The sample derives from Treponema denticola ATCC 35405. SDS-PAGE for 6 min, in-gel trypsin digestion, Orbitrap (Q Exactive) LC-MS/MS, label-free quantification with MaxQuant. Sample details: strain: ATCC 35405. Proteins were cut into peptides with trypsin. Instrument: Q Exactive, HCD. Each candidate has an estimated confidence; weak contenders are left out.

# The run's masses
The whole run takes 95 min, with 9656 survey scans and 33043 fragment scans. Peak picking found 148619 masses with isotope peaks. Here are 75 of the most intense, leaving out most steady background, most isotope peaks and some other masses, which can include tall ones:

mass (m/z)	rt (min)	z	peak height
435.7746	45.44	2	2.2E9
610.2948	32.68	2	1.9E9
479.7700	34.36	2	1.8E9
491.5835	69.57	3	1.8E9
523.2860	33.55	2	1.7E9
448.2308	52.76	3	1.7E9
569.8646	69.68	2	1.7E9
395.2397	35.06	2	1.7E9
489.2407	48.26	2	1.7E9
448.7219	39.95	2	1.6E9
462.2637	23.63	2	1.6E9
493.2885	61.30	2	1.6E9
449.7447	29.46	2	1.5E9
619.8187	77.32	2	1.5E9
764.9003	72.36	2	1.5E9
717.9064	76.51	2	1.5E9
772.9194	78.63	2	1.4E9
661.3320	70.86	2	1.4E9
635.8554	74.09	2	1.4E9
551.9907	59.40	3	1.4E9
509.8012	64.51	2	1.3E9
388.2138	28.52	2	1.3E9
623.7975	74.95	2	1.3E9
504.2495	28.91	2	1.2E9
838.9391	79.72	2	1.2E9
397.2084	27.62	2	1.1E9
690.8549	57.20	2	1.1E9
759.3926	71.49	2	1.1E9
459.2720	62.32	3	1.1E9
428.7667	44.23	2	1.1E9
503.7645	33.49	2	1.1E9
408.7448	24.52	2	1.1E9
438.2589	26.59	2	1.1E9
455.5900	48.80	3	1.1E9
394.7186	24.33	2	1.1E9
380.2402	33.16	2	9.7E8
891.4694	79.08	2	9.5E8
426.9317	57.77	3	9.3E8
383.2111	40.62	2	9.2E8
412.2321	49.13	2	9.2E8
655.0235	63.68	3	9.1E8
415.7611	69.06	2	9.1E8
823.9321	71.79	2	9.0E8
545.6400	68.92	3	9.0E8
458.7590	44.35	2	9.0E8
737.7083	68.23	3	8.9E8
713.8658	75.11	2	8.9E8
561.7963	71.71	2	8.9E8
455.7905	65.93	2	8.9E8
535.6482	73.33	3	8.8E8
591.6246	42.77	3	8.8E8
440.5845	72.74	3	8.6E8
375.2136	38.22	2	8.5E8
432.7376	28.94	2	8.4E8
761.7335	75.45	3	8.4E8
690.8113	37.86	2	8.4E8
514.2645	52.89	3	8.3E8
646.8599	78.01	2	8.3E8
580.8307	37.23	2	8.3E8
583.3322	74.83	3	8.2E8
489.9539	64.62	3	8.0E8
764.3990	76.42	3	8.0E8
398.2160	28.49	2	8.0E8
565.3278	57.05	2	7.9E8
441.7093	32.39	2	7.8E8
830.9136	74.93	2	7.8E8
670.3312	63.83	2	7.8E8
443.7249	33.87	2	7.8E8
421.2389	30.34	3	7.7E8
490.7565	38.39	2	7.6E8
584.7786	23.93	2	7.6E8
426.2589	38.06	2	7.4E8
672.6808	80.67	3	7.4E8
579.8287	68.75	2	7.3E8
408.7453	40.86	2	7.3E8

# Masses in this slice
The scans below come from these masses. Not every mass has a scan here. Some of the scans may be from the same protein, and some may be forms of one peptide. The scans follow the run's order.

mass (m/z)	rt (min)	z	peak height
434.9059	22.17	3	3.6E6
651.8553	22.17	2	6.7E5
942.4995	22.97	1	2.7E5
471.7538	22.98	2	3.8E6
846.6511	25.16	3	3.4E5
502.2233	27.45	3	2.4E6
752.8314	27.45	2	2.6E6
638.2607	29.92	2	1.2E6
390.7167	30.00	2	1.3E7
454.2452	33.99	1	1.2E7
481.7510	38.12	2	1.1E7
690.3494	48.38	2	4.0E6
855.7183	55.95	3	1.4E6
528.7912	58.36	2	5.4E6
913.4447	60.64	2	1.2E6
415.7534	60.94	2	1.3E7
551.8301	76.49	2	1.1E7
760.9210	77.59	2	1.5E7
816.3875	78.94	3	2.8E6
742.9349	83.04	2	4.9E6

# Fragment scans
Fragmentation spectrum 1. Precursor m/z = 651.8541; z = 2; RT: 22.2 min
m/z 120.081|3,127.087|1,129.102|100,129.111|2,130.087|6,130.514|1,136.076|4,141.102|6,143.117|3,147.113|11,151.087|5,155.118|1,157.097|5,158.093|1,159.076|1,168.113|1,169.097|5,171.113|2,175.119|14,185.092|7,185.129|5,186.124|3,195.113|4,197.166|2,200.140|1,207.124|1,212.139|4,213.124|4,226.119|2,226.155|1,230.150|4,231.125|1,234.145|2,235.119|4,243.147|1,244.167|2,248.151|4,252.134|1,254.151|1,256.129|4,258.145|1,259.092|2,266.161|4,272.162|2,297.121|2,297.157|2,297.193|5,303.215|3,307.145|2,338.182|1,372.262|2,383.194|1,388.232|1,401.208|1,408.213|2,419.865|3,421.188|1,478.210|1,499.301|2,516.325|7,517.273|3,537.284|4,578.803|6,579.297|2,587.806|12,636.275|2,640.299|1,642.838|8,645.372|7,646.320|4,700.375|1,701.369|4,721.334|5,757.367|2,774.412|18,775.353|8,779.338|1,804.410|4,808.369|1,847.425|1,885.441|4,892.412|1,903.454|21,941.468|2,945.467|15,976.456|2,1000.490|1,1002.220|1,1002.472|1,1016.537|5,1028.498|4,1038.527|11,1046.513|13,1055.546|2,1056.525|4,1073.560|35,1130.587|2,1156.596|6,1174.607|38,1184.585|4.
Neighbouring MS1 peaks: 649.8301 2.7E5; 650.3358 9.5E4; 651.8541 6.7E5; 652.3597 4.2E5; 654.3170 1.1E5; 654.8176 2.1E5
Match: KTGLEEENVRK
Confidence: 99%
Lower-ranked matches: -
From: dTDP-glucose 4,6-dehydratase (rfbB, Q73MR6)
Explained peaks: 147.113 (y1), 303.215 (y2), 516.325 (y4), 645.372 (y5), 774.412 (y6), 903.454 (y7), 1016.537 (y8), 1073.560 (y9), 537.284 (y9^2+), 1174.607 (y10), 587.806 (y10^2+), 230.150 (b2), 1000.490 (b9), 1156.596 (b10), 578.803 (b10^2+), 129.102 (y1-H2O), 130.087 (y1-NH3), 499.301 (y4-NH3), 885.441 (y7-H2O), 1055.546 (y9-H2O), 1056.525 (y9-NH3), 579.297 (y10-NH3^2+), 212.139 (b2-H2O), 213.124 (b2-NH3), 254.151 (int TGL-H2O), 272.162 (int TGL)

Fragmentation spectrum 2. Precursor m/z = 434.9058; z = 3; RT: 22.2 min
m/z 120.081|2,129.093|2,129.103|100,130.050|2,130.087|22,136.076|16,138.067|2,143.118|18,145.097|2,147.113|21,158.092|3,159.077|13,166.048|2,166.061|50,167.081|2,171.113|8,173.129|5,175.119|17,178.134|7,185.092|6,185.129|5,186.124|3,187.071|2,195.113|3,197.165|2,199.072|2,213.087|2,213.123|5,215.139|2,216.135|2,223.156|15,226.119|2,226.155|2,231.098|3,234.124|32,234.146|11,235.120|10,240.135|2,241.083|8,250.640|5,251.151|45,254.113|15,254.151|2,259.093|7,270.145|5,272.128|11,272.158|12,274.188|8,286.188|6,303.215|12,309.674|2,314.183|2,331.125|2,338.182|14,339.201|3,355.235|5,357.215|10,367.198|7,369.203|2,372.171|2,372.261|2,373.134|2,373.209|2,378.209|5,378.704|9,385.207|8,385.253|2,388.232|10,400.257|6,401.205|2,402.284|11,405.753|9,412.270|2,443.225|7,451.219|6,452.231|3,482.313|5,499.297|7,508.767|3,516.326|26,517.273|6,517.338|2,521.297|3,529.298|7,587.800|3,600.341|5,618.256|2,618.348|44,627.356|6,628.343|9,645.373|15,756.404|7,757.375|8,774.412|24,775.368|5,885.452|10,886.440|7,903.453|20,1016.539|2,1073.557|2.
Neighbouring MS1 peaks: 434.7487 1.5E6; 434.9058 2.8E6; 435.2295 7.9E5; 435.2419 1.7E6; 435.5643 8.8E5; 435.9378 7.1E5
The same neutral mass as scan 1, in a different charge state and at about the same time. The peaks in common include that scan's y1, y2, y4, y5, y6, y7, y8 and y9.
Match: KTGLEEENVRK
Confidence: 99%
Lower-ranked matches: -
From: dTDP-glucose 4,6-dehydratase (rfbB, Q73MR6)
Explained peaks: 147.113 (y1), 303.215 (y2), 402.284 (y3), 516.326 (y4), 645.373 (y5), 774.412 (y6), 903.453 (y7), 452.231 (y7^2+), 1016.539 (y8), 1073.557 (y9), 400.257 (b4), 529.298 (b5), 451.219 (b8^2+), 129.103 (y1-H2O), 130.087 (y1-NH3), 286.188 (y2-NH3), 385.253 (y3-NH3), 499.297 (y4-NH3), 627.356 (y5-H2O), 628.343 (y5-NH3), 314.183 (y5-H2O^2+), 756.404 (y6-H2O), 378.704 (y6-H2O^2+), 885.452 (y7-H2O), 443.225 (y7-H2O^2+), 213.123 (b2-NH3), 270.145 (b3-NH3), 372.261 (a4), 373.134 (int EEN), 401.205 (int TGLE)

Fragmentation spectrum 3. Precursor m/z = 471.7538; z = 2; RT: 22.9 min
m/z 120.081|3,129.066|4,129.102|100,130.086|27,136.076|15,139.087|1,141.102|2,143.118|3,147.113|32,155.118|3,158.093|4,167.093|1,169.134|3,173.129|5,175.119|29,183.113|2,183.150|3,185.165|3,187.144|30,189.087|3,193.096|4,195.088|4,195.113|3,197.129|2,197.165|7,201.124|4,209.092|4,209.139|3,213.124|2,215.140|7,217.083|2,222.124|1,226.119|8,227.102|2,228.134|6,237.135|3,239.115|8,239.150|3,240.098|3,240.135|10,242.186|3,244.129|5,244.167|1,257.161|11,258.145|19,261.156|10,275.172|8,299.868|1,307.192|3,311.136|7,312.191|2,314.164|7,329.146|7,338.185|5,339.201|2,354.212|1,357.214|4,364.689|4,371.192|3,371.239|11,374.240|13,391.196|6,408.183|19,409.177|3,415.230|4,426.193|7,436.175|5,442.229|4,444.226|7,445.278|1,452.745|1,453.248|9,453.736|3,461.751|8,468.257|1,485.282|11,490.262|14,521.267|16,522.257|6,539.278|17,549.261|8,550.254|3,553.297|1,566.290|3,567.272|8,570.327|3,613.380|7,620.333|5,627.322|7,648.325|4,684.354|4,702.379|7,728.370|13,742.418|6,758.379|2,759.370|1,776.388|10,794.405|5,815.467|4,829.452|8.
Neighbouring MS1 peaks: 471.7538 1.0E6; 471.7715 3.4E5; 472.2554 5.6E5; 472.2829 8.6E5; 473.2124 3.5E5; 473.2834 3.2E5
Match: TITHVTDR
Confidence: 98%
Lower-ranked matches: -
From: dTDP-glucose 4,6-dehydratase (rfbB, Q73MR6)
Explained peaks: 175.119 (y1), 391.196 (y3), 490.262 (y4), 627.322 (y5), 314.164 (y5^2+), 728.370 (y6), 364.689 (y6^2+), 215.140 (b2), 453.248 (b4), 158.093 (y1-NH3), 197.129 (b2-H2O), 187.144 (a2)
Probably mixed in: KIEQAINK, 2+, precursor 472.28. Ions: 147.113 (y1), 242.186 (b2), 261.156 (y2), 374.240 (y3), 445.278 (y4), 570.327 (b5), 702.379 (y6), 815.467 (y7)

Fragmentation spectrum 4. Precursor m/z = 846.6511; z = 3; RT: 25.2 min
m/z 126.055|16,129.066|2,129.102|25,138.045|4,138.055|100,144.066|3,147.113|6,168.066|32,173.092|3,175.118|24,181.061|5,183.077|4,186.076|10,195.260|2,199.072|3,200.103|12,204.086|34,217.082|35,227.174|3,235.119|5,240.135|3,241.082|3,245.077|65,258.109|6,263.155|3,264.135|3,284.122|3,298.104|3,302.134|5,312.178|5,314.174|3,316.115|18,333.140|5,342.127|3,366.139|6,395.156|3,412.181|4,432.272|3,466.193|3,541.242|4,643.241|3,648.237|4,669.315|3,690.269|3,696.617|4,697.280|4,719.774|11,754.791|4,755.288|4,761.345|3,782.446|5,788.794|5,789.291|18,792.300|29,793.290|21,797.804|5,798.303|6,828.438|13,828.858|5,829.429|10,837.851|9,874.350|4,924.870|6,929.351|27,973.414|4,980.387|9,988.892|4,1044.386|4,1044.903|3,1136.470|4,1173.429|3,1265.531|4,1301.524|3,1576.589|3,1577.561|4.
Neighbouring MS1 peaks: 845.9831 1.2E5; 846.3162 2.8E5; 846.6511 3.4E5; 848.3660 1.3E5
Match: no peptide assigned

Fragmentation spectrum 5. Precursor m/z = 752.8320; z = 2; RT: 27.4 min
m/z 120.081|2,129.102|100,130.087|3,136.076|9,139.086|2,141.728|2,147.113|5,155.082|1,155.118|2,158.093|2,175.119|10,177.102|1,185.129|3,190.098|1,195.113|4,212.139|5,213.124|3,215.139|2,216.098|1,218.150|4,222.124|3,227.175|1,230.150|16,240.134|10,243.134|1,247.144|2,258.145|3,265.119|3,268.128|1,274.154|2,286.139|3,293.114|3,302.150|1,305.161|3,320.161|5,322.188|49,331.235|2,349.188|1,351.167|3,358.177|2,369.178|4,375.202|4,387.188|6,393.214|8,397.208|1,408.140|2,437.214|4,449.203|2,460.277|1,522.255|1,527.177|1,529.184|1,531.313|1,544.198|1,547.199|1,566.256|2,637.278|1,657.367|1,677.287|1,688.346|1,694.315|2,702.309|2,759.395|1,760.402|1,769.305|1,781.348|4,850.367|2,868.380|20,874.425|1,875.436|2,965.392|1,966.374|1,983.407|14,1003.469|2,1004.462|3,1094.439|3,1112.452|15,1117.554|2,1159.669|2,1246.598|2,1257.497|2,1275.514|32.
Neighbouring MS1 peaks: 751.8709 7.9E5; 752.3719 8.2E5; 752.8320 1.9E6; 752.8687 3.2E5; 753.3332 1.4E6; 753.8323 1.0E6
Match: TKYEDSSQEDFR
Confidence: 99%
Lower-ranked matches: -
From: Uncharacterized protein (TDE_0443, Q73QK0)
Explained peaks: 175.119 (y1), 322.188 (y2), 437.214 (y3), 566.256 (y4), 694.315 (y5), 781.348 (y6), 868.380 (y7), 983.407 (y8), 1112.452 (y9), 1275.514 (y10), 702.309 (y11^2+), 230.150 (b2), 393.214 (b3), 522.255 (b4), 637.278 (b5), 158.093 (y1-NH3), 305.161 (y2-NH3), 677.287 (y5-NH3), 850.367 (y7-H2O), 965.392 (y8-H2O), 966.374 (y8-NH3), 1094.439 (y9-H2O), 1257.497 (y10-H2O), 212.139 (b2-H2O), 213.124 (b2-NH3), 375.202 (b3-H2O), 216.098 (int SQ), 265.119 (int YE-CO), 293.114 (int YE), 408.140 (int YED), 120.081 (immonium F), 136.076 (immonium Y)
Probably mixed in: EKEIEDNNAELAK, 2+, precursor 751.87. Ions: 147.113 (y1), 218.150 (y2), 258.145 (b2), 331.235 (y3), 387.188 (b3), 460.277 (y4), 531.313 (y5), 759.395 (y7), 874.425 (y8), 1003.469 (y9)

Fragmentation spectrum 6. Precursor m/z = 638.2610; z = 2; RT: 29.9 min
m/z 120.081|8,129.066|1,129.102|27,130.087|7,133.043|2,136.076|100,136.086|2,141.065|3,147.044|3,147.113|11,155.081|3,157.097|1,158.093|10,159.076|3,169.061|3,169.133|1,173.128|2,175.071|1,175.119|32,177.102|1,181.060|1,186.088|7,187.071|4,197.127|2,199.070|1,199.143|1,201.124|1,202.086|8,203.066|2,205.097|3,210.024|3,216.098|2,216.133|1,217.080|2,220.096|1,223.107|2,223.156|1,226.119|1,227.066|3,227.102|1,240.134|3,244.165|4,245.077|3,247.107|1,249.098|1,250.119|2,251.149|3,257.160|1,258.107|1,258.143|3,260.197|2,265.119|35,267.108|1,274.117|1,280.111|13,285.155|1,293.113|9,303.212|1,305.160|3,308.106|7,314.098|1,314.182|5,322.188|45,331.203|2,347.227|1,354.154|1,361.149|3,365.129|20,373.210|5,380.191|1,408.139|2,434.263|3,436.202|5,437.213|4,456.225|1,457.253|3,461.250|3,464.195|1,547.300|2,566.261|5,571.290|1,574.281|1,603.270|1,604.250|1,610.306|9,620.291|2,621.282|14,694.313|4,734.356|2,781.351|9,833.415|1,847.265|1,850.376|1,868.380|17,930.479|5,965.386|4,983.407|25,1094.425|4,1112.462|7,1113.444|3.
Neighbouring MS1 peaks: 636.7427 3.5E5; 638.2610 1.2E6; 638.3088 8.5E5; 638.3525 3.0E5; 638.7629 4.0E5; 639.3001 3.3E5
Relative to scan 5, the neutral mass is about 229.14 Da lighter. The peaks in common include that scan's y2, y3, y4, y5, y6, y7, y8 and y9. Moved by the same mass: scan 5's b4 to 293.113 (b2 here), b5 to 408.139 (b3 here).
Match: YEDSSQEDFR
Confidence: 99%
Lower-ranked matches: -
From: Uncharacterized protein (TDE_0443, Q73QK0)
Explained peaks: 175.119 (y1), 322.188 (y2), 437.213 (y3), 566.261 (y4), 694.313 (y5), 781.351 (y6), 868.380 (y7), 983.407 (y8), 1112.462 (y9), 293.113 (b2), 408.139 (b3), 158.093 (y1-NH3), 305.160 (y2-NH3), 850.376 (y7-H2O), 965.386 (y8-H2O), 1094.425 (y9-H2O), 265.119 (a2), 175.071 (int SS), 203.066 (int DS), 216.098 (int SQ), 217.080 (int ED-CO), 227.066 (int ED-H2O), 245.077 (int ED), 258.107 (int QE), 120.081 (immonium F), 136.076 (immonium Y)

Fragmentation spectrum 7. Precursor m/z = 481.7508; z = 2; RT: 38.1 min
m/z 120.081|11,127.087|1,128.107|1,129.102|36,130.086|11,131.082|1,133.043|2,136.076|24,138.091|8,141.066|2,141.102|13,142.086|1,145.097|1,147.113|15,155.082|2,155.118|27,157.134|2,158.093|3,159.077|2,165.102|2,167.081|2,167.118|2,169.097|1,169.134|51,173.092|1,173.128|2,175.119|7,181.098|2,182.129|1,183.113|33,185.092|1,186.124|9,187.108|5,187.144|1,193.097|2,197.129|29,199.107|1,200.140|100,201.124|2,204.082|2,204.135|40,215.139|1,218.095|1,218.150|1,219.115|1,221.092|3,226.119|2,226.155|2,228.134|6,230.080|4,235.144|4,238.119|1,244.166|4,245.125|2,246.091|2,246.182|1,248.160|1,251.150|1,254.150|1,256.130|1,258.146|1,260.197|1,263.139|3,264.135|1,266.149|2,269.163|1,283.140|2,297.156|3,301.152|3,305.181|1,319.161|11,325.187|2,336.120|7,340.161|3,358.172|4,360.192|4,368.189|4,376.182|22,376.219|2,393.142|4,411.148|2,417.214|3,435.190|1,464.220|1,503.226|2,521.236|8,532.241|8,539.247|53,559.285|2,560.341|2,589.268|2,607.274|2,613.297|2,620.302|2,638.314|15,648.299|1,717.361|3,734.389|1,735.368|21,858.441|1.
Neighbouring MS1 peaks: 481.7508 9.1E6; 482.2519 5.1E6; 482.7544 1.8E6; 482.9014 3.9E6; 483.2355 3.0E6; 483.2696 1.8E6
Match: NLPVYGDGK
Confidence: 99%
Lower-ranked matches: -
From: dTDP-glucose 4,6-dehydratase (rfbB, Q73MR6)
Explained peaks: 147.113 (y1), 204.135 (y2), 319.161 (y3), 376.182 (y4), 539.247 (y5), 638.314 (y6), 735.368 (y7), 368.189 (y7^2+), 228.134 (b2), 325.187 (b3), 129.102 (y1-H2O), 130.086 (y1-NH3), 186.124 (y2-H2O), 187.108 (y2-NH3), 301.152 (y3-H2O), 358.172 (y4-H2O), 521.236 (y5-H2O), 620.302 (y6-H2O), 717.361 (y7-H2O), 200.140 (a2), 169.134 (int PV-CO), 193.097 (int YG-CO), 197.129 (int PV), 221.092 (int YG), 235.144 (int VY-CO), 263.139 (int VY), 336.120 (int YGD), 360.192 (int PVY), 393.142 (int YGDG), 417.214 (int PVYG), 435.190 (int VYGD), 532.241 (int PVYGD), 136.076 (immonium Y)

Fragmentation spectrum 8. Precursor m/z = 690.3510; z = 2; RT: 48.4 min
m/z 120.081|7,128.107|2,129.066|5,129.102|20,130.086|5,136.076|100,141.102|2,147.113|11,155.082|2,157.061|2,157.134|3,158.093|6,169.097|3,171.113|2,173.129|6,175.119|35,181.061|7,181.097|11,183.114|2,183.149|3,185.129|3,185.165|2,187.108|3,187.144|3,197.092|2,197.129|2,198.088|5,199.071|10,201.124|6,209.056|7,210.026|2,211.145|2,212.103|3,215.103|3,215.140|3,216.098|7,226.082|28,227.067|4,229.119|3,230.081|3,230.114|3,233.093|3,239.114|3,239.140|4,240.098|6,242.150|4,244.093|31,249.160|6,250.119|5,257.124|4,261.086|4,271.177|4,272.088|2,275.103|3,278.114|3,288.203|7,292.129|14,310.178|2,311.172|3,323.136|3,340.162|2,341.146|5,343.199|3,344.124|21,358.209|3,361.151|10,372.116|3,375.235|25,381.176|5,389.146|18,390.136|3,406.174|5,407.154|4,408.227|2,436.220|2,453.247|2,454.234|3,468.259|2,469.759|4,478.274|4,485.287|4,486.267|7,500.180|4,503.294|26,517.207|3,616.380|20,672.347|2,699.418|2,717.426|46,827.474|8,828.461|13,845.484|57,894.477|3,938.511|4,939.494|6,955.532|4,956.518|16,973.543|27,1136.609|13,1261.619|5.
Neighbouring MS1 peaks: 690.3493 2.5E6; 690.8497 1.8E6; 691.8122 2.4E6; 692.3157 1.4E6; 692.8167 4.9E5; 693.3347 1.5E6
Match: ENYQQTIQSIR
Confidence: 99%
Lower-ranked matches: -
From: CAAX amino terminal protease family protein (TDE_0275, Q73R18)
Explained peaks: 175.119 (y1), 288.203 (y2), 375.235 (y3), 503.294 (y4), 616.380 (y5), 717.426 (y6), 845.484 (y7), 973.543 (y8), 1136.609 (y9), 244.093 (b2), 407.154 (b3), 158.093 (y1-NH3), 271.177 (y2-NH3), 358.209 (y3-NH3), 485.287 (y4-H2O), 486.267 (y4-NH3), 699.418 (y6-H2O), 827.474 (y7-H2O), 828.461 (y7-NH3), 955.532 (y8-H2O), 956.518 (y8-NH3), 478.274 (y8-H2O^2+), 226.082 (b2-H2O), 227.067 (b2-NH3), 389.146 (b3-H2O), 517.207 (b4-H2O), 216.098 (a2), 173.129 (int SI-CO), 183.114 (int SI-H2O), 187.144 (int TI-CO), 197.129 (int TI-H2O), 201.124 (int SI), 212.103 (int QT-H2O), 215.140 (int TI), 230.114 (int QT), 242.150 (int IQ), 250.119 (int NY-CO), 257.124 (int QQ), 278.114 (int NY), 292.129 (int YQ), 343.199 (int QTI), 406.174 (int NYQ), 136.076 (immonium Y)

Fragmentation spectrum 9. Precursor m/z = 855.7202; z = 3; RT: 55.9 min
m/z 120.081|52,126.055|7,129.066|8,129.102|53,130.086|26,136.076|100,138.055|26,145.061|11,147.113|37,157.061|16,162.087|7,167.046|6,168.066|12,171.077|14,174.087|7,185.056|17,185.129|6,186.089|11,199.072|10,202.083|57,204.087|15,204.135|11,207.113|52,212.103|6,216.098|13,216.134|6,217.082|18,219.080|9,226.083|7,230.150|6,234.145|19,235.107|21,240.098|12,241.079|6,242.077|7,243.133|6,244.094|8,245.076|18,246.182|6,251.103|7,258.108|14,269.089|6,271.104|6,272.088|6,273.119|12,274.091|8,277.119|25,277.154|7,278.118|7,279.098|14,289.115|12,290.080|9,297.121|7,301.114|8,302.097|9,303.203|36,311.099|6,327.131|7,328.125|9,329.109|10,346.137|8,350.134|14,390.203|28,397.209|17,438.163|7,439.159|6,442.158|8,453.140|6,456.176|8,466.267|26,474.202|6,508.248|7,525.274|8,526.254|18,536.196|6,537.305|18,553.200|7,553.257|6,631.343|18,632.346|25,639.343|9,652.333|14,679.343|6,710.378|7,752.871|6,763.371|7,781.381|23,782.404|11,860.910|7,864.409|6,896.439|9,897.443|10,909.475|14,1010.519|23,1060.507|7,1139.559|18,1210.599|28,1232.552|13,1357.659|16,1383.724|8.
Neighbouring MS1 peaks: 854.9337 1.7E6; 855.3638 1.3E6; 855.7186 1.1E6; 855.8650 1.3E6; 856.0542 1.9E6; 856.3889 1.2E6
Match: SNSGQQENTDFFAETKEDAYGVK
Confidence: 99%
Lower-ranked matches: -
From: Uncharacterized protein (TDE_0443, Q73QK0)
Explained peaks: 147.113 (y1), 246.182 (y2), 303.203 (y3), 466.267 (y4), 537.305 (y5), 652.333 (y6), 781.381 (y7), 909.475 (y8), 1010.519 (y9), 1139.559 (y10), 1210.599 (y11), 1357.659 (y12), 679.343 (y12^2+), 752.871 (y13^2+), 860.910 (y15^2+), 202.083 (b2), 289.115 (b3), 346.137 (b4), 129.102 (y1-H2O), 130.086 (y1-NH3), 763.371 (y7-H2O), 185.056 (b2-NH3), 271.104 (b3-H2O), 272.088 (b3-NH3), 328.125 (b4-H2O), 329.109 (b4-NH3), 174.087 (a2), 145.061 (int SG), 186.089 (int GQ), 199.072 (int TD-H2O), 207.113 (int AY-CO), 216.098 (int NT), 217.082 (int TD), 226.083 (int EN-H2O), 230.150 (int TK), 235.107 (int AY), 240.098 (int QE-H2O), 244.094 (int EN), 245.076 (int ED), 258.108 (int QE), 273.119 (int SGQ), 350.134 (int DAY), 120.081 (immonium F), 136.076 (immonium Y)

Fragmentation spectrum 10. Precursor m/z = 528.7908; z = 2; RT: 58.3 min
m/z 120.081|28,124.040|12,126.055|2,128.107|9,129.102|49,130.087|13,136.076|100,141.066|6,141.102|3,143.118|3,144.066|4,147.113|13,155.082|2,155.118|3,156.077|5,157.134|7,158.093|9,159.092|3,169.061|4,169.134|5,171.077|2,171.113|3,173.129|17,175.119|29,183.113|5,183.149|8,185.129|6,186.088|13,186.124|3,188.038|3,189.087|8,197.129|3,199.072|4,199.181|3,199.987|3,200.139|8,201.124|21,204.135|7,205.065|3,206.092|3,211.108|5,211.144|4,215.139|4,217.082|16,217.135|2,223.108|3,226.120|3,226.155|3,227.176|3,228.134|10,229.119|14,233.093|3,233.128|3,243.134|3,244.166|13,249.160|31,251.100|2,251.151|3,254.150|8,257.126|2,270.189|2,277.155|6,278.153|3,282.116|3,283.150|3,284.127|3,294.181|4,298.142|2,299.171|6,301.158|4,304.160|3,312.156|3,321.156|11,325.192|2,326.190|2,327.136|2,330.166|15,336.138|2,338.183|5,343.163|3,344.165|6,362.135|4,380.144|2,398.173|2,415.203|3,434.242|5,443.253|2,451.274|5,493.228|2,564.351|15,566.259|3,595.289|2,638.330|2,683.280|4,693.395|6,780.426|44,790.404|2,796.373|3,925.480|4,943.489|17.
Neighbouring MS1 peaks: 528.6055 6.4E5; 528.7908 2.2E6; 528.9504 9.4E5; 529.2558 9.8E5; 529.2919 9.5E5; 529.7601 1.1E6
Match: IYSELLYR
Confidence: 99%
Lower-ranked matches: -
From: Uncharacterized protein (TDE_0443, Q73QK0)
Explained peaks: 175.119 (y1), 338.183 (y2), 564.351 (y4), 693.395 (y5), 780.426 (y6), 943.489 (y7), 277.155 (b2), 493.228 (b4), 158.093 (y1-NH3), 321.156 (y2-NH3), 434.242 (y3-NH3), 925.480 (y7-H2O), 249.160 (a2), 312.156 (int SEL-H2O), 330.166 (int SEL), 362.135 (int YSE-H2O), 380.144 (int YSE), 443.253 (int SELL), 136.076 (immonium Y)

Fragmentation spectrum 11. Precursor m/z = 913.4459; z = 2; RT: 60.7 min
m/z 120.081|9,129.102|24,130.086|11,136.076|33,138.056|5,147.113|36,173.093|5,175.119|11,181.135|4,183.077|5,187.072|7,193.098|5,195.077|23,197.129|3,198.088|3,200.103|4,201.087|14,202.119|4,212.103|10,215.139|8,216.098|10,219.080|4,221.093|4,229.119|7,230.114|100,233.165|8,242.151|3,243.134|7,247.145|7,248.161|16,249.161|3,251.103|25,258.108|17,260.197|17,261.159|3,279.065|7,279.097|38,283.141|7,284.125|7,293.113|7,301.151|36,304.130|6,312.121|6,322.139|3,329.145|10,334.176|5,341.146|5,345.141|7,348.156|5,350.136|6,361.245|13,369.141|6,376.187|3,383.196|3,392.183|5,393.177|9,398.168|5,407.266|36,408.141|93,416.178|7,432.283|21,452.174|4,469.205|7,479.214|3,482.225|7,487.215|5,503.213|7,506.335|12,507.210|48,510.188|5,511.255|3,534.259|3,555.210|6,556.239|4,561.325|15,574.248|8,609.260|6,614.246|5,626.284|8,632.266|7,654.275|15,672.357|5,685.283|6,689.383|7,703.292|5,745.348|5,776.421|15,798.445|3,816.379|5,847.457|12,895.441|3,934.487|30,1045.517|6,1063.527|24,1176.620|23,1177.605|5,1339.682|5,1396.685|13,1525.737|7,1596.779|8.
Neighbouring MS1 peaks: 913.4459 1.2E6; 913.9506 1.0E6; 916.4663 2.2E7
Match: TQAEGYLESASQEALTK
Confidence: 99%
Lower-ranked matches: -
From: Uncharacterized protein (TDE_1030, Q73NX2)
Explained peaks: 147.113 (y1), 248.161 (y2), 361.245 (y3), 432.283 (y4), 561.325 (y5), 689.383 (y6), 776.421 (y7), 847.457 (y8), 934.487 (y9), 1063.527 (y10), 1176.620 (y11), 1339.682 (y12), 1396.685 (y13), 1525.737 (y14), 1596.779 (y15), 230.114 (b2), 301.151 (b3), 487.215 (b5), 129.102 (y1-H2O), 130.086 (y1-NH3), 672.357 (y6-NH3), 1045.517 (y10-H2O), 212.103 (b2-H2O), 283.141 (b3-H2O), 284.125 (b3-NH3), 469.205 (b5-H2O), 632.266 (b6-H2O), 745.348 (b7-H2O), 202.119 (a2), 173.093 (int AE-CO), 183.077 (int AE-H2O), 187.072 (int EG), 193.098 (int GY-CO), 197.129 (int LT-H2O), 198.088 (int SQ-H2O), 200.103 (int QA), 201.087 (int AE), 215.139 (int LT), 216.098 (int SQ), 221.093 (int GY), 243.134 (int LE), 258.108 (int QE), 329.145 (int QAE), 334.176 (int GYL), 345.141 (int SQE), 350.136 (int EGY), 416.178 (int ASQE), 136.076 (immonium Y)

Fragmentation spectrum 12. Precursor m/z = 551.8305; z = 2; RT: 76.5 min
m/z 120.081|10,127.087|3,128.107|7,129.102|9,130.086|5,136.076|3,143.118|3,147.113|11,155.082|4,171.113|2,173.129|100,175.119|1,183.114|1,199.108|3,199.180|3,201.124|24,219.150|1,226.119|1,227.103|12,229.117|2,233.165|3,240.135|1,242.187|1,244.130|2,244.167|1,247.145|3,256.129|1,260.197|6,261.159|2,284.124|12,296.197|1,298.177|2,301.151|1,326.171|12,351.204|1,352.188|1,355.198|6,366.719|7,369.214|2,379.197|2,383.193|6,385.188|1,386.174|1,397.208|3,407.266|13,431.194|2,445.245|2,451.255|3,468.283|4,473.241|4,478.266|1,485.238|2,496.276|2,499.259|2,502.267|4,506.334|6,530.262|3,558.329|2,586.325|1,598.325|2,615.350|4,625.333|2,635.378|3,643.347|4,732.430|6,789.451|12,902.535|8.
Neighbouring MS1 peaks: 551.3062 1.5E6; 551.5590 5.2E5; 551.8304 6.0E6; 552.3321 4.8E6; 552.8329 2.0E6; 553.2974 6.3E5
Match: SILGPEVFLK
Confidence: 99%
Lower-ranked matches: -
From: dTDP-glucose 4,6-dehydratase (rfbB, Q73MR6)
Explained peaks: 147.113 (y1), 260.197 (y2), 407.266 (y3), 506.334 (y4), 635.378 (y5), 732.430 (y6), 366.719 (y6^2+), 789.451 (y7), 902.535 (y8), 201.124 (b2), 468.283 (b5), 129.102 (y1-H2O), 130.086 (y1-NH3), 242.187 (y2-H2O), 183.114 (b2-H2O), 296.197 (b3-H2O), 173.129 (a2), 127.087 (int GP-CO), 143.118 (int LG-CO), 155.082 (int GP), 171.113 (int LG), 199.108 (int PE-CO), 219.150 (int VF-CO), 227.103 (int PE), 229.117 (int EV), 233.165 (int FL-CO), 247.145 (int VF), 261.159 (int FL), 284.124 (int GPE), 326.171 (int PEV), 383.193 (int GPEV), 397.208 (int LGPE), 473.241 (int PEVF), 586.325 (int PEVFL), 120.081 (immonium F)

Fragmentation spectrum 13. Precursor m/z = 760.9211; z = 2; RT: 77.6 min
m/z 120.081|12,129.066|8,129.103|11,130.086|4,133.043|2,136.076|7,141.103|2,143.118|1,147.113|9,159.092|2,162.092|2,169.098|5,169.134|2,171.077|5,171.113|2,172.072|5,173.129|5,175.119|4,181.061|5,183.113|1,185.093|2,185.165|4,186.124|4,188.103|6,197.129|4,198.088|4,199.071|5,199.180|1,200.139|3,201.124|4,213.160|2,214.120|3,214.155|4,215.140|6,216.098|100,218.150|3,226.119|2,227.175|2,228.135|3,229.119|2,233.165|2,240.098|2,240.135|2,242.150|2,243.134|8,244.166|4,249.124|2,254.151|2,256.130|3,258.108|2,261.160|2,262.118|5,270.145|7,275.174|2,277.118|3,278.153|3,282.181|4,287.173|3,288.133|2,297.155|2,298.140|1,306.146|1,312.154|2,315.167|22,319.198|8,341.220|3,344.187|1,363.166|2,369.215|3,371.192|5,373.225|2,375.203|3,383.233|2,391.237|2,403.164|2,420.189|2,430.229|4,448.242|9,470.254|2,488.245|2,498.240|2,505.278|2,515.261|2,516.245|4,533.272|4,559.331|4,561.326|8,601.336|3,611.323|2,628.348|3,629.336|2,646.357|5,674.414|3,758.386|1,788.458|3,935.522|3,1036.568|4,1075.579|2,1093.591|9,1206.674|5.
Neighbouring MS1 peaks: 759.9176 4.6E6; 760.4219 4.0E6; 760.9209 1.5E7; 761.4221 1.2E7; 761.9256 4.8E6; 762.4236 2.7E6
Match: TNVLGTFNLLETAK
Confidence: 99%
Lower-ranked matches: -
From: dTDP-glucose 4,6-dehydratase (rfbB, Q73MR6)
Explained peaks: 147.113 (y1), 218.150 (y2), 319.198 (y3), 448.242 (y4), 561.326 (y5), 674.414 (y6), 788.458 (y7), 935.522 (y8), 1036.568 (y9), 1093.591 (y10), 1206.674 (y11), 216.098 (b2), 315.167 (b3), 129.103 (y1-H2O), 130.086 (y1-NH3), 200.139 (y2-H2O), 201.124 (y2-NH3), 430.229 (y4-H2O), 1075.579 (y10-H2O), 198.088 (b2-H2O), 199.071 (b2-NH3), 297.155 (b3-H2O), 298.140 (b3-NH3), 188.103 (a2), 287.173 (a3), 143.118 (int LG-CO), 171.113 (int LG), 185.165 (int VL-CO), 186.124 (int NV-CO), 199.180 (int LL-CO), 213.160 (int VL), 214.120 (int NV), 215.140 (int LE-CO), 227.175 (int LL), 228.135 (int NL), 243.134 (int LE), 249.124 (int TF), 262.118 (int FN), 288.133 (int GTF-H2O), 306.146 (int GTF), 341.220 (int NLL), 363.166 (int TFN), 375.203 (int FNL), 420.189 (int GTFN), 120.081 (immonium F)

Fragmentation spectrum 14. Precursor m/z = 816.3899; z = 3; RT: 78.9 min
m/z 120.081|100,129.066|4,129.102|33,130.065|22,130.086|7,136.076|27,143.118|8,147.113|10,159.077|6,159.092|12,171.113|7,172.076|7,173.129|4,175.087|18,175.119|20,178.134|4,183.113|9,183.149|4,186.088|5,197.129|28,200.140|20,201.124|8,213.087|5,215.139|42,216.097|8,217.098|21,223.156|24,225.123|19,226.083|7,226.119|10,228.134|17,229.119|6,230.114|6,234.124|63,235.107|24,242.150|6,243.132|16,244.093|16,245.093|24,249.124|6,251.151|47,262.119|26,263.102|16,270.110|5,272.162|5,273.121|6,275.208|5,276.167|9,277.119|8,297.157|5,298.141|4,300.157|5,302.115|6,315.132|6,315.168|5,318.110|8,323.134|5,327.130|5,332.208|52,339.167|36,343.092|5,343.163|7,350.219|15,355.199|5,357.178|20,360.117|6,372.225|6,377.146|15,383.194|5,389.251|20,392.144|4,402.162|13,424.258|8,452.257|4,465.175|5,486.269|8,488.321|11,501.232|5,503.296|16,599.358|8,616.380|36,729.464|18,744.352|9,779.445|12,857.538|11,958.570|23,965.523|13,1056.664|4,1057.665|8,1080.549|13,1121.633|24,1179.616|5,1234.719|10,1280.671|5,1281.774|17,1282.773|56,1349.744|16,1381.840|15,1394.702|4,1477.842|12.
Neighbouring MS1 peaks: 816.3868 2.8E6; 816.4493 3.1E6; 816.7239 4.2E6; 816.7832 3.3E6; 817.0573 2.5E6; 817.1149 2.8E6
Match: NFDFETGLENTVDWYLNNKK
Confidence: 99%
Lower-ranked matches: -
From: dTDP-glucose 4,6-dehydratase (rfbB, Q73MR6)
Explained peaks: 147.113 (y1), 275.208 (y2), 389.251 (y3), 503.296 (y4), 616.380 (y5), 779.445 (y6), 965.523 (y7), 1080.549 (y8), 1179.616 (y9), 1280.671 (y10), 1394.702 (y11), 262.119 (b2), 377.146 (b3), 129.102 (y1-H2O), 130.086 (y1-NH3), 372.225 (y3-NH3), 486.269 (y4-NH3), 599.358 (y5-NH3), 245.093 (b2-NH3), 360.117 (b3-NH3), 234.124 (a2), 272.162 (int TGL), 297.157 (int NTV-H2O), 300.157 (int GLE), 315.168 (int NTV), 339.167 (int LEN-H2O), 357.178 (int LEN), 392.144 (int DFE), 465.175 (int DWY), 120.081 (immonium F), 136.076 (immonium Y), 159.092 (immonium W)

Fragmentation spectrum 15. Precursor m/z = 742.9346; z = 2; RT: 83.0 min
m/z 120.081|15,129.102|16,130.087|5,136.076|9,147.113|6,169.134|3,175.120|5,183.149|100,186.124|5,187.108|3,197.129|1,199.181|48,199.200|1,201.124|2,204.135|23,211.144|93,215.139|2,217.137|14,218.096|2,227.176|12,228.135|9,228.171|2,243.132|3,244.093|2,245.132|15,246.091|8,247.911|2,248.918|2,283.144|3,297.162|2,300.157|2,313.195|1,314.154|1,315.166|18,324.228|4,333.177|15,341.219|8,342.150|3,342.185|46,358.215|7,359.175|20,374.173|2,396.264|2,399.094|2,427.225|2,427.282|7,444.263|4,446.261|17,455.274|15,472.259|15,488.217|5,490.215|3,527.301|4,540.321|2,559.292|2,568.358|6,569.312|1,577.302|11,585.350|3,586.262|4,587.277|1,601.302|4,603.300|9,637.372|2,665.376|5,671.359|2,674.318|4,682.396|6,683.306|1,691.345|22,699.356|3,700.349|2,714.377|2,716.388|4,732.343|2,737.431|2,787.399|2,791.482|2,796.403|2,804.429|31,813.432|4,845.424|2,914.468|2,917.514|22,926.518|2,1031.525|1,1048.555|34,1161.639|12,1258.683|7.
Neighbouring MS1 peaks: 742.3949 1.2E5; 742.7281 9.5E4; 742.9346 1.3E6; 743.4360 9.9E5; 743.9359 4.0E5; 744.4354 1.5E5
Match: LIPLMILNMLEGK
Confidence: 99%
Lower-ranked matches: -
From: dTDP-glucose 4,6-dehydratase (rfbB, Q73MR6)
Explained peaks: 147.113 (y1), 204.135 (y2), 333.177 (y3), 446.261 (y4), 577.302 (y5), 691.345 (y6), 804.429 (y7), 917.514 (y8), 1048.555 (y9), 1161.639 (y10), 1258.683 (y11), 227.176 (b2), 324.228 (b3), 568.358 (b5), 129.102 (y1-H2O), 130.087 (y1-NH3), 186.124 (y2-H2O), 187.108 (y2-NH3), 315.166 (y3-H2O), 559.292 (y5-H2O), 674.318 (y6-NH3), 787.399 (y7-NH3), 1031.525 (y9-NH3), 199.181 (a2), 300.157 (int LEG), 341.219 (int ILN), 342.185 (int PLM), 358.215 (int LMI), 359.175 (int LNM), 374.173 (int MLE), 472.259 (int MILN), 488.217 (int NMLE), 682.396 (int PLMILN)

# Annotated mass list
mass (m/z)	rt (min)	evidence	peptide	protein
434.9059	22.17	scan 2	KTGLEEENVRK	rfbB
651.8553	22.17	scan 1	KTGLEEENVRK	rfbB
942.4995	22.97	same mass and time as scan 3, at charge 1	TITHVTDR	rfbB
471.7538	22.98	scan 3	TITHVTDR	rfbB
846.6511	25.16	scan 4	unassigned	-
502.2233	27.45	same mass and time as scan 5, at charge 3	TKYEDSSQEDFR	Uncharacterized protein (Q73QK0)
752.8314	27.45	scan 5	TKYEDSSQEDFR	Uncharacterized protein (Q73QK0)
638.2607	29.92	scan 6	YEDSSQEDFR	Uncharacterized protein (Q73QK0)
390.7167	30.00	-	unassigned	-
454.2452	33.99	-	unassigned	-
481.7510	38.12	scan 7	NLPVYGDGK	rfbB
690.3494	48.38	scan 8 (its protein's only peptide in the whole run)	ENYQQTIQSIR	CAAX amino terminal protease family protein (Q73R18) (rests on one peptide)
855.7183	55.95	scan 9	SNSGQQENTDFFAETKEDAYGVK	Uncharacterized protein (Q73QK0)
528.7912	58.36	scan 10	IYSELLYR	Uncharacterized protein (Q73QK0)
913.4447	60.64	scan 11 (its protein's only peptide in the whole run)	TQAEGYLESASQEALTK	Uncharacterized protein (Q73NX2) (rests on one peptide)
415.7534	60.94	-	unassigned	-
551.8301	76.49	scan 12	SILGPEVFLK	rfbB
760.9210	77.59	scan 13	TNVLGTFNLLETAK	rfbB
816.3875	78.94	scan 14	NFDFETGLENTVDWYLNNKK	rfbB
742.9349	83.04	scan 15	LIPLMILNMLEGK	rfbB

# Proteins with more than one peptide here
- Scans 1, 2, 3, 7, 12, 13, 14 and 15: 7 peptides of dTDP-glucose 4,6-dehydratase (rfbB, Q73MR6). These scans cover residues 99-122, 208-229, 281-299 and 322-341 of its 362 residues.
- Scans 5, 6, 9 and 10: 4 peptides of Uncharacterized protein (TDE_0443, Q73QK0). These scans cover residues 108-115 and 169-203 of its 324 residues.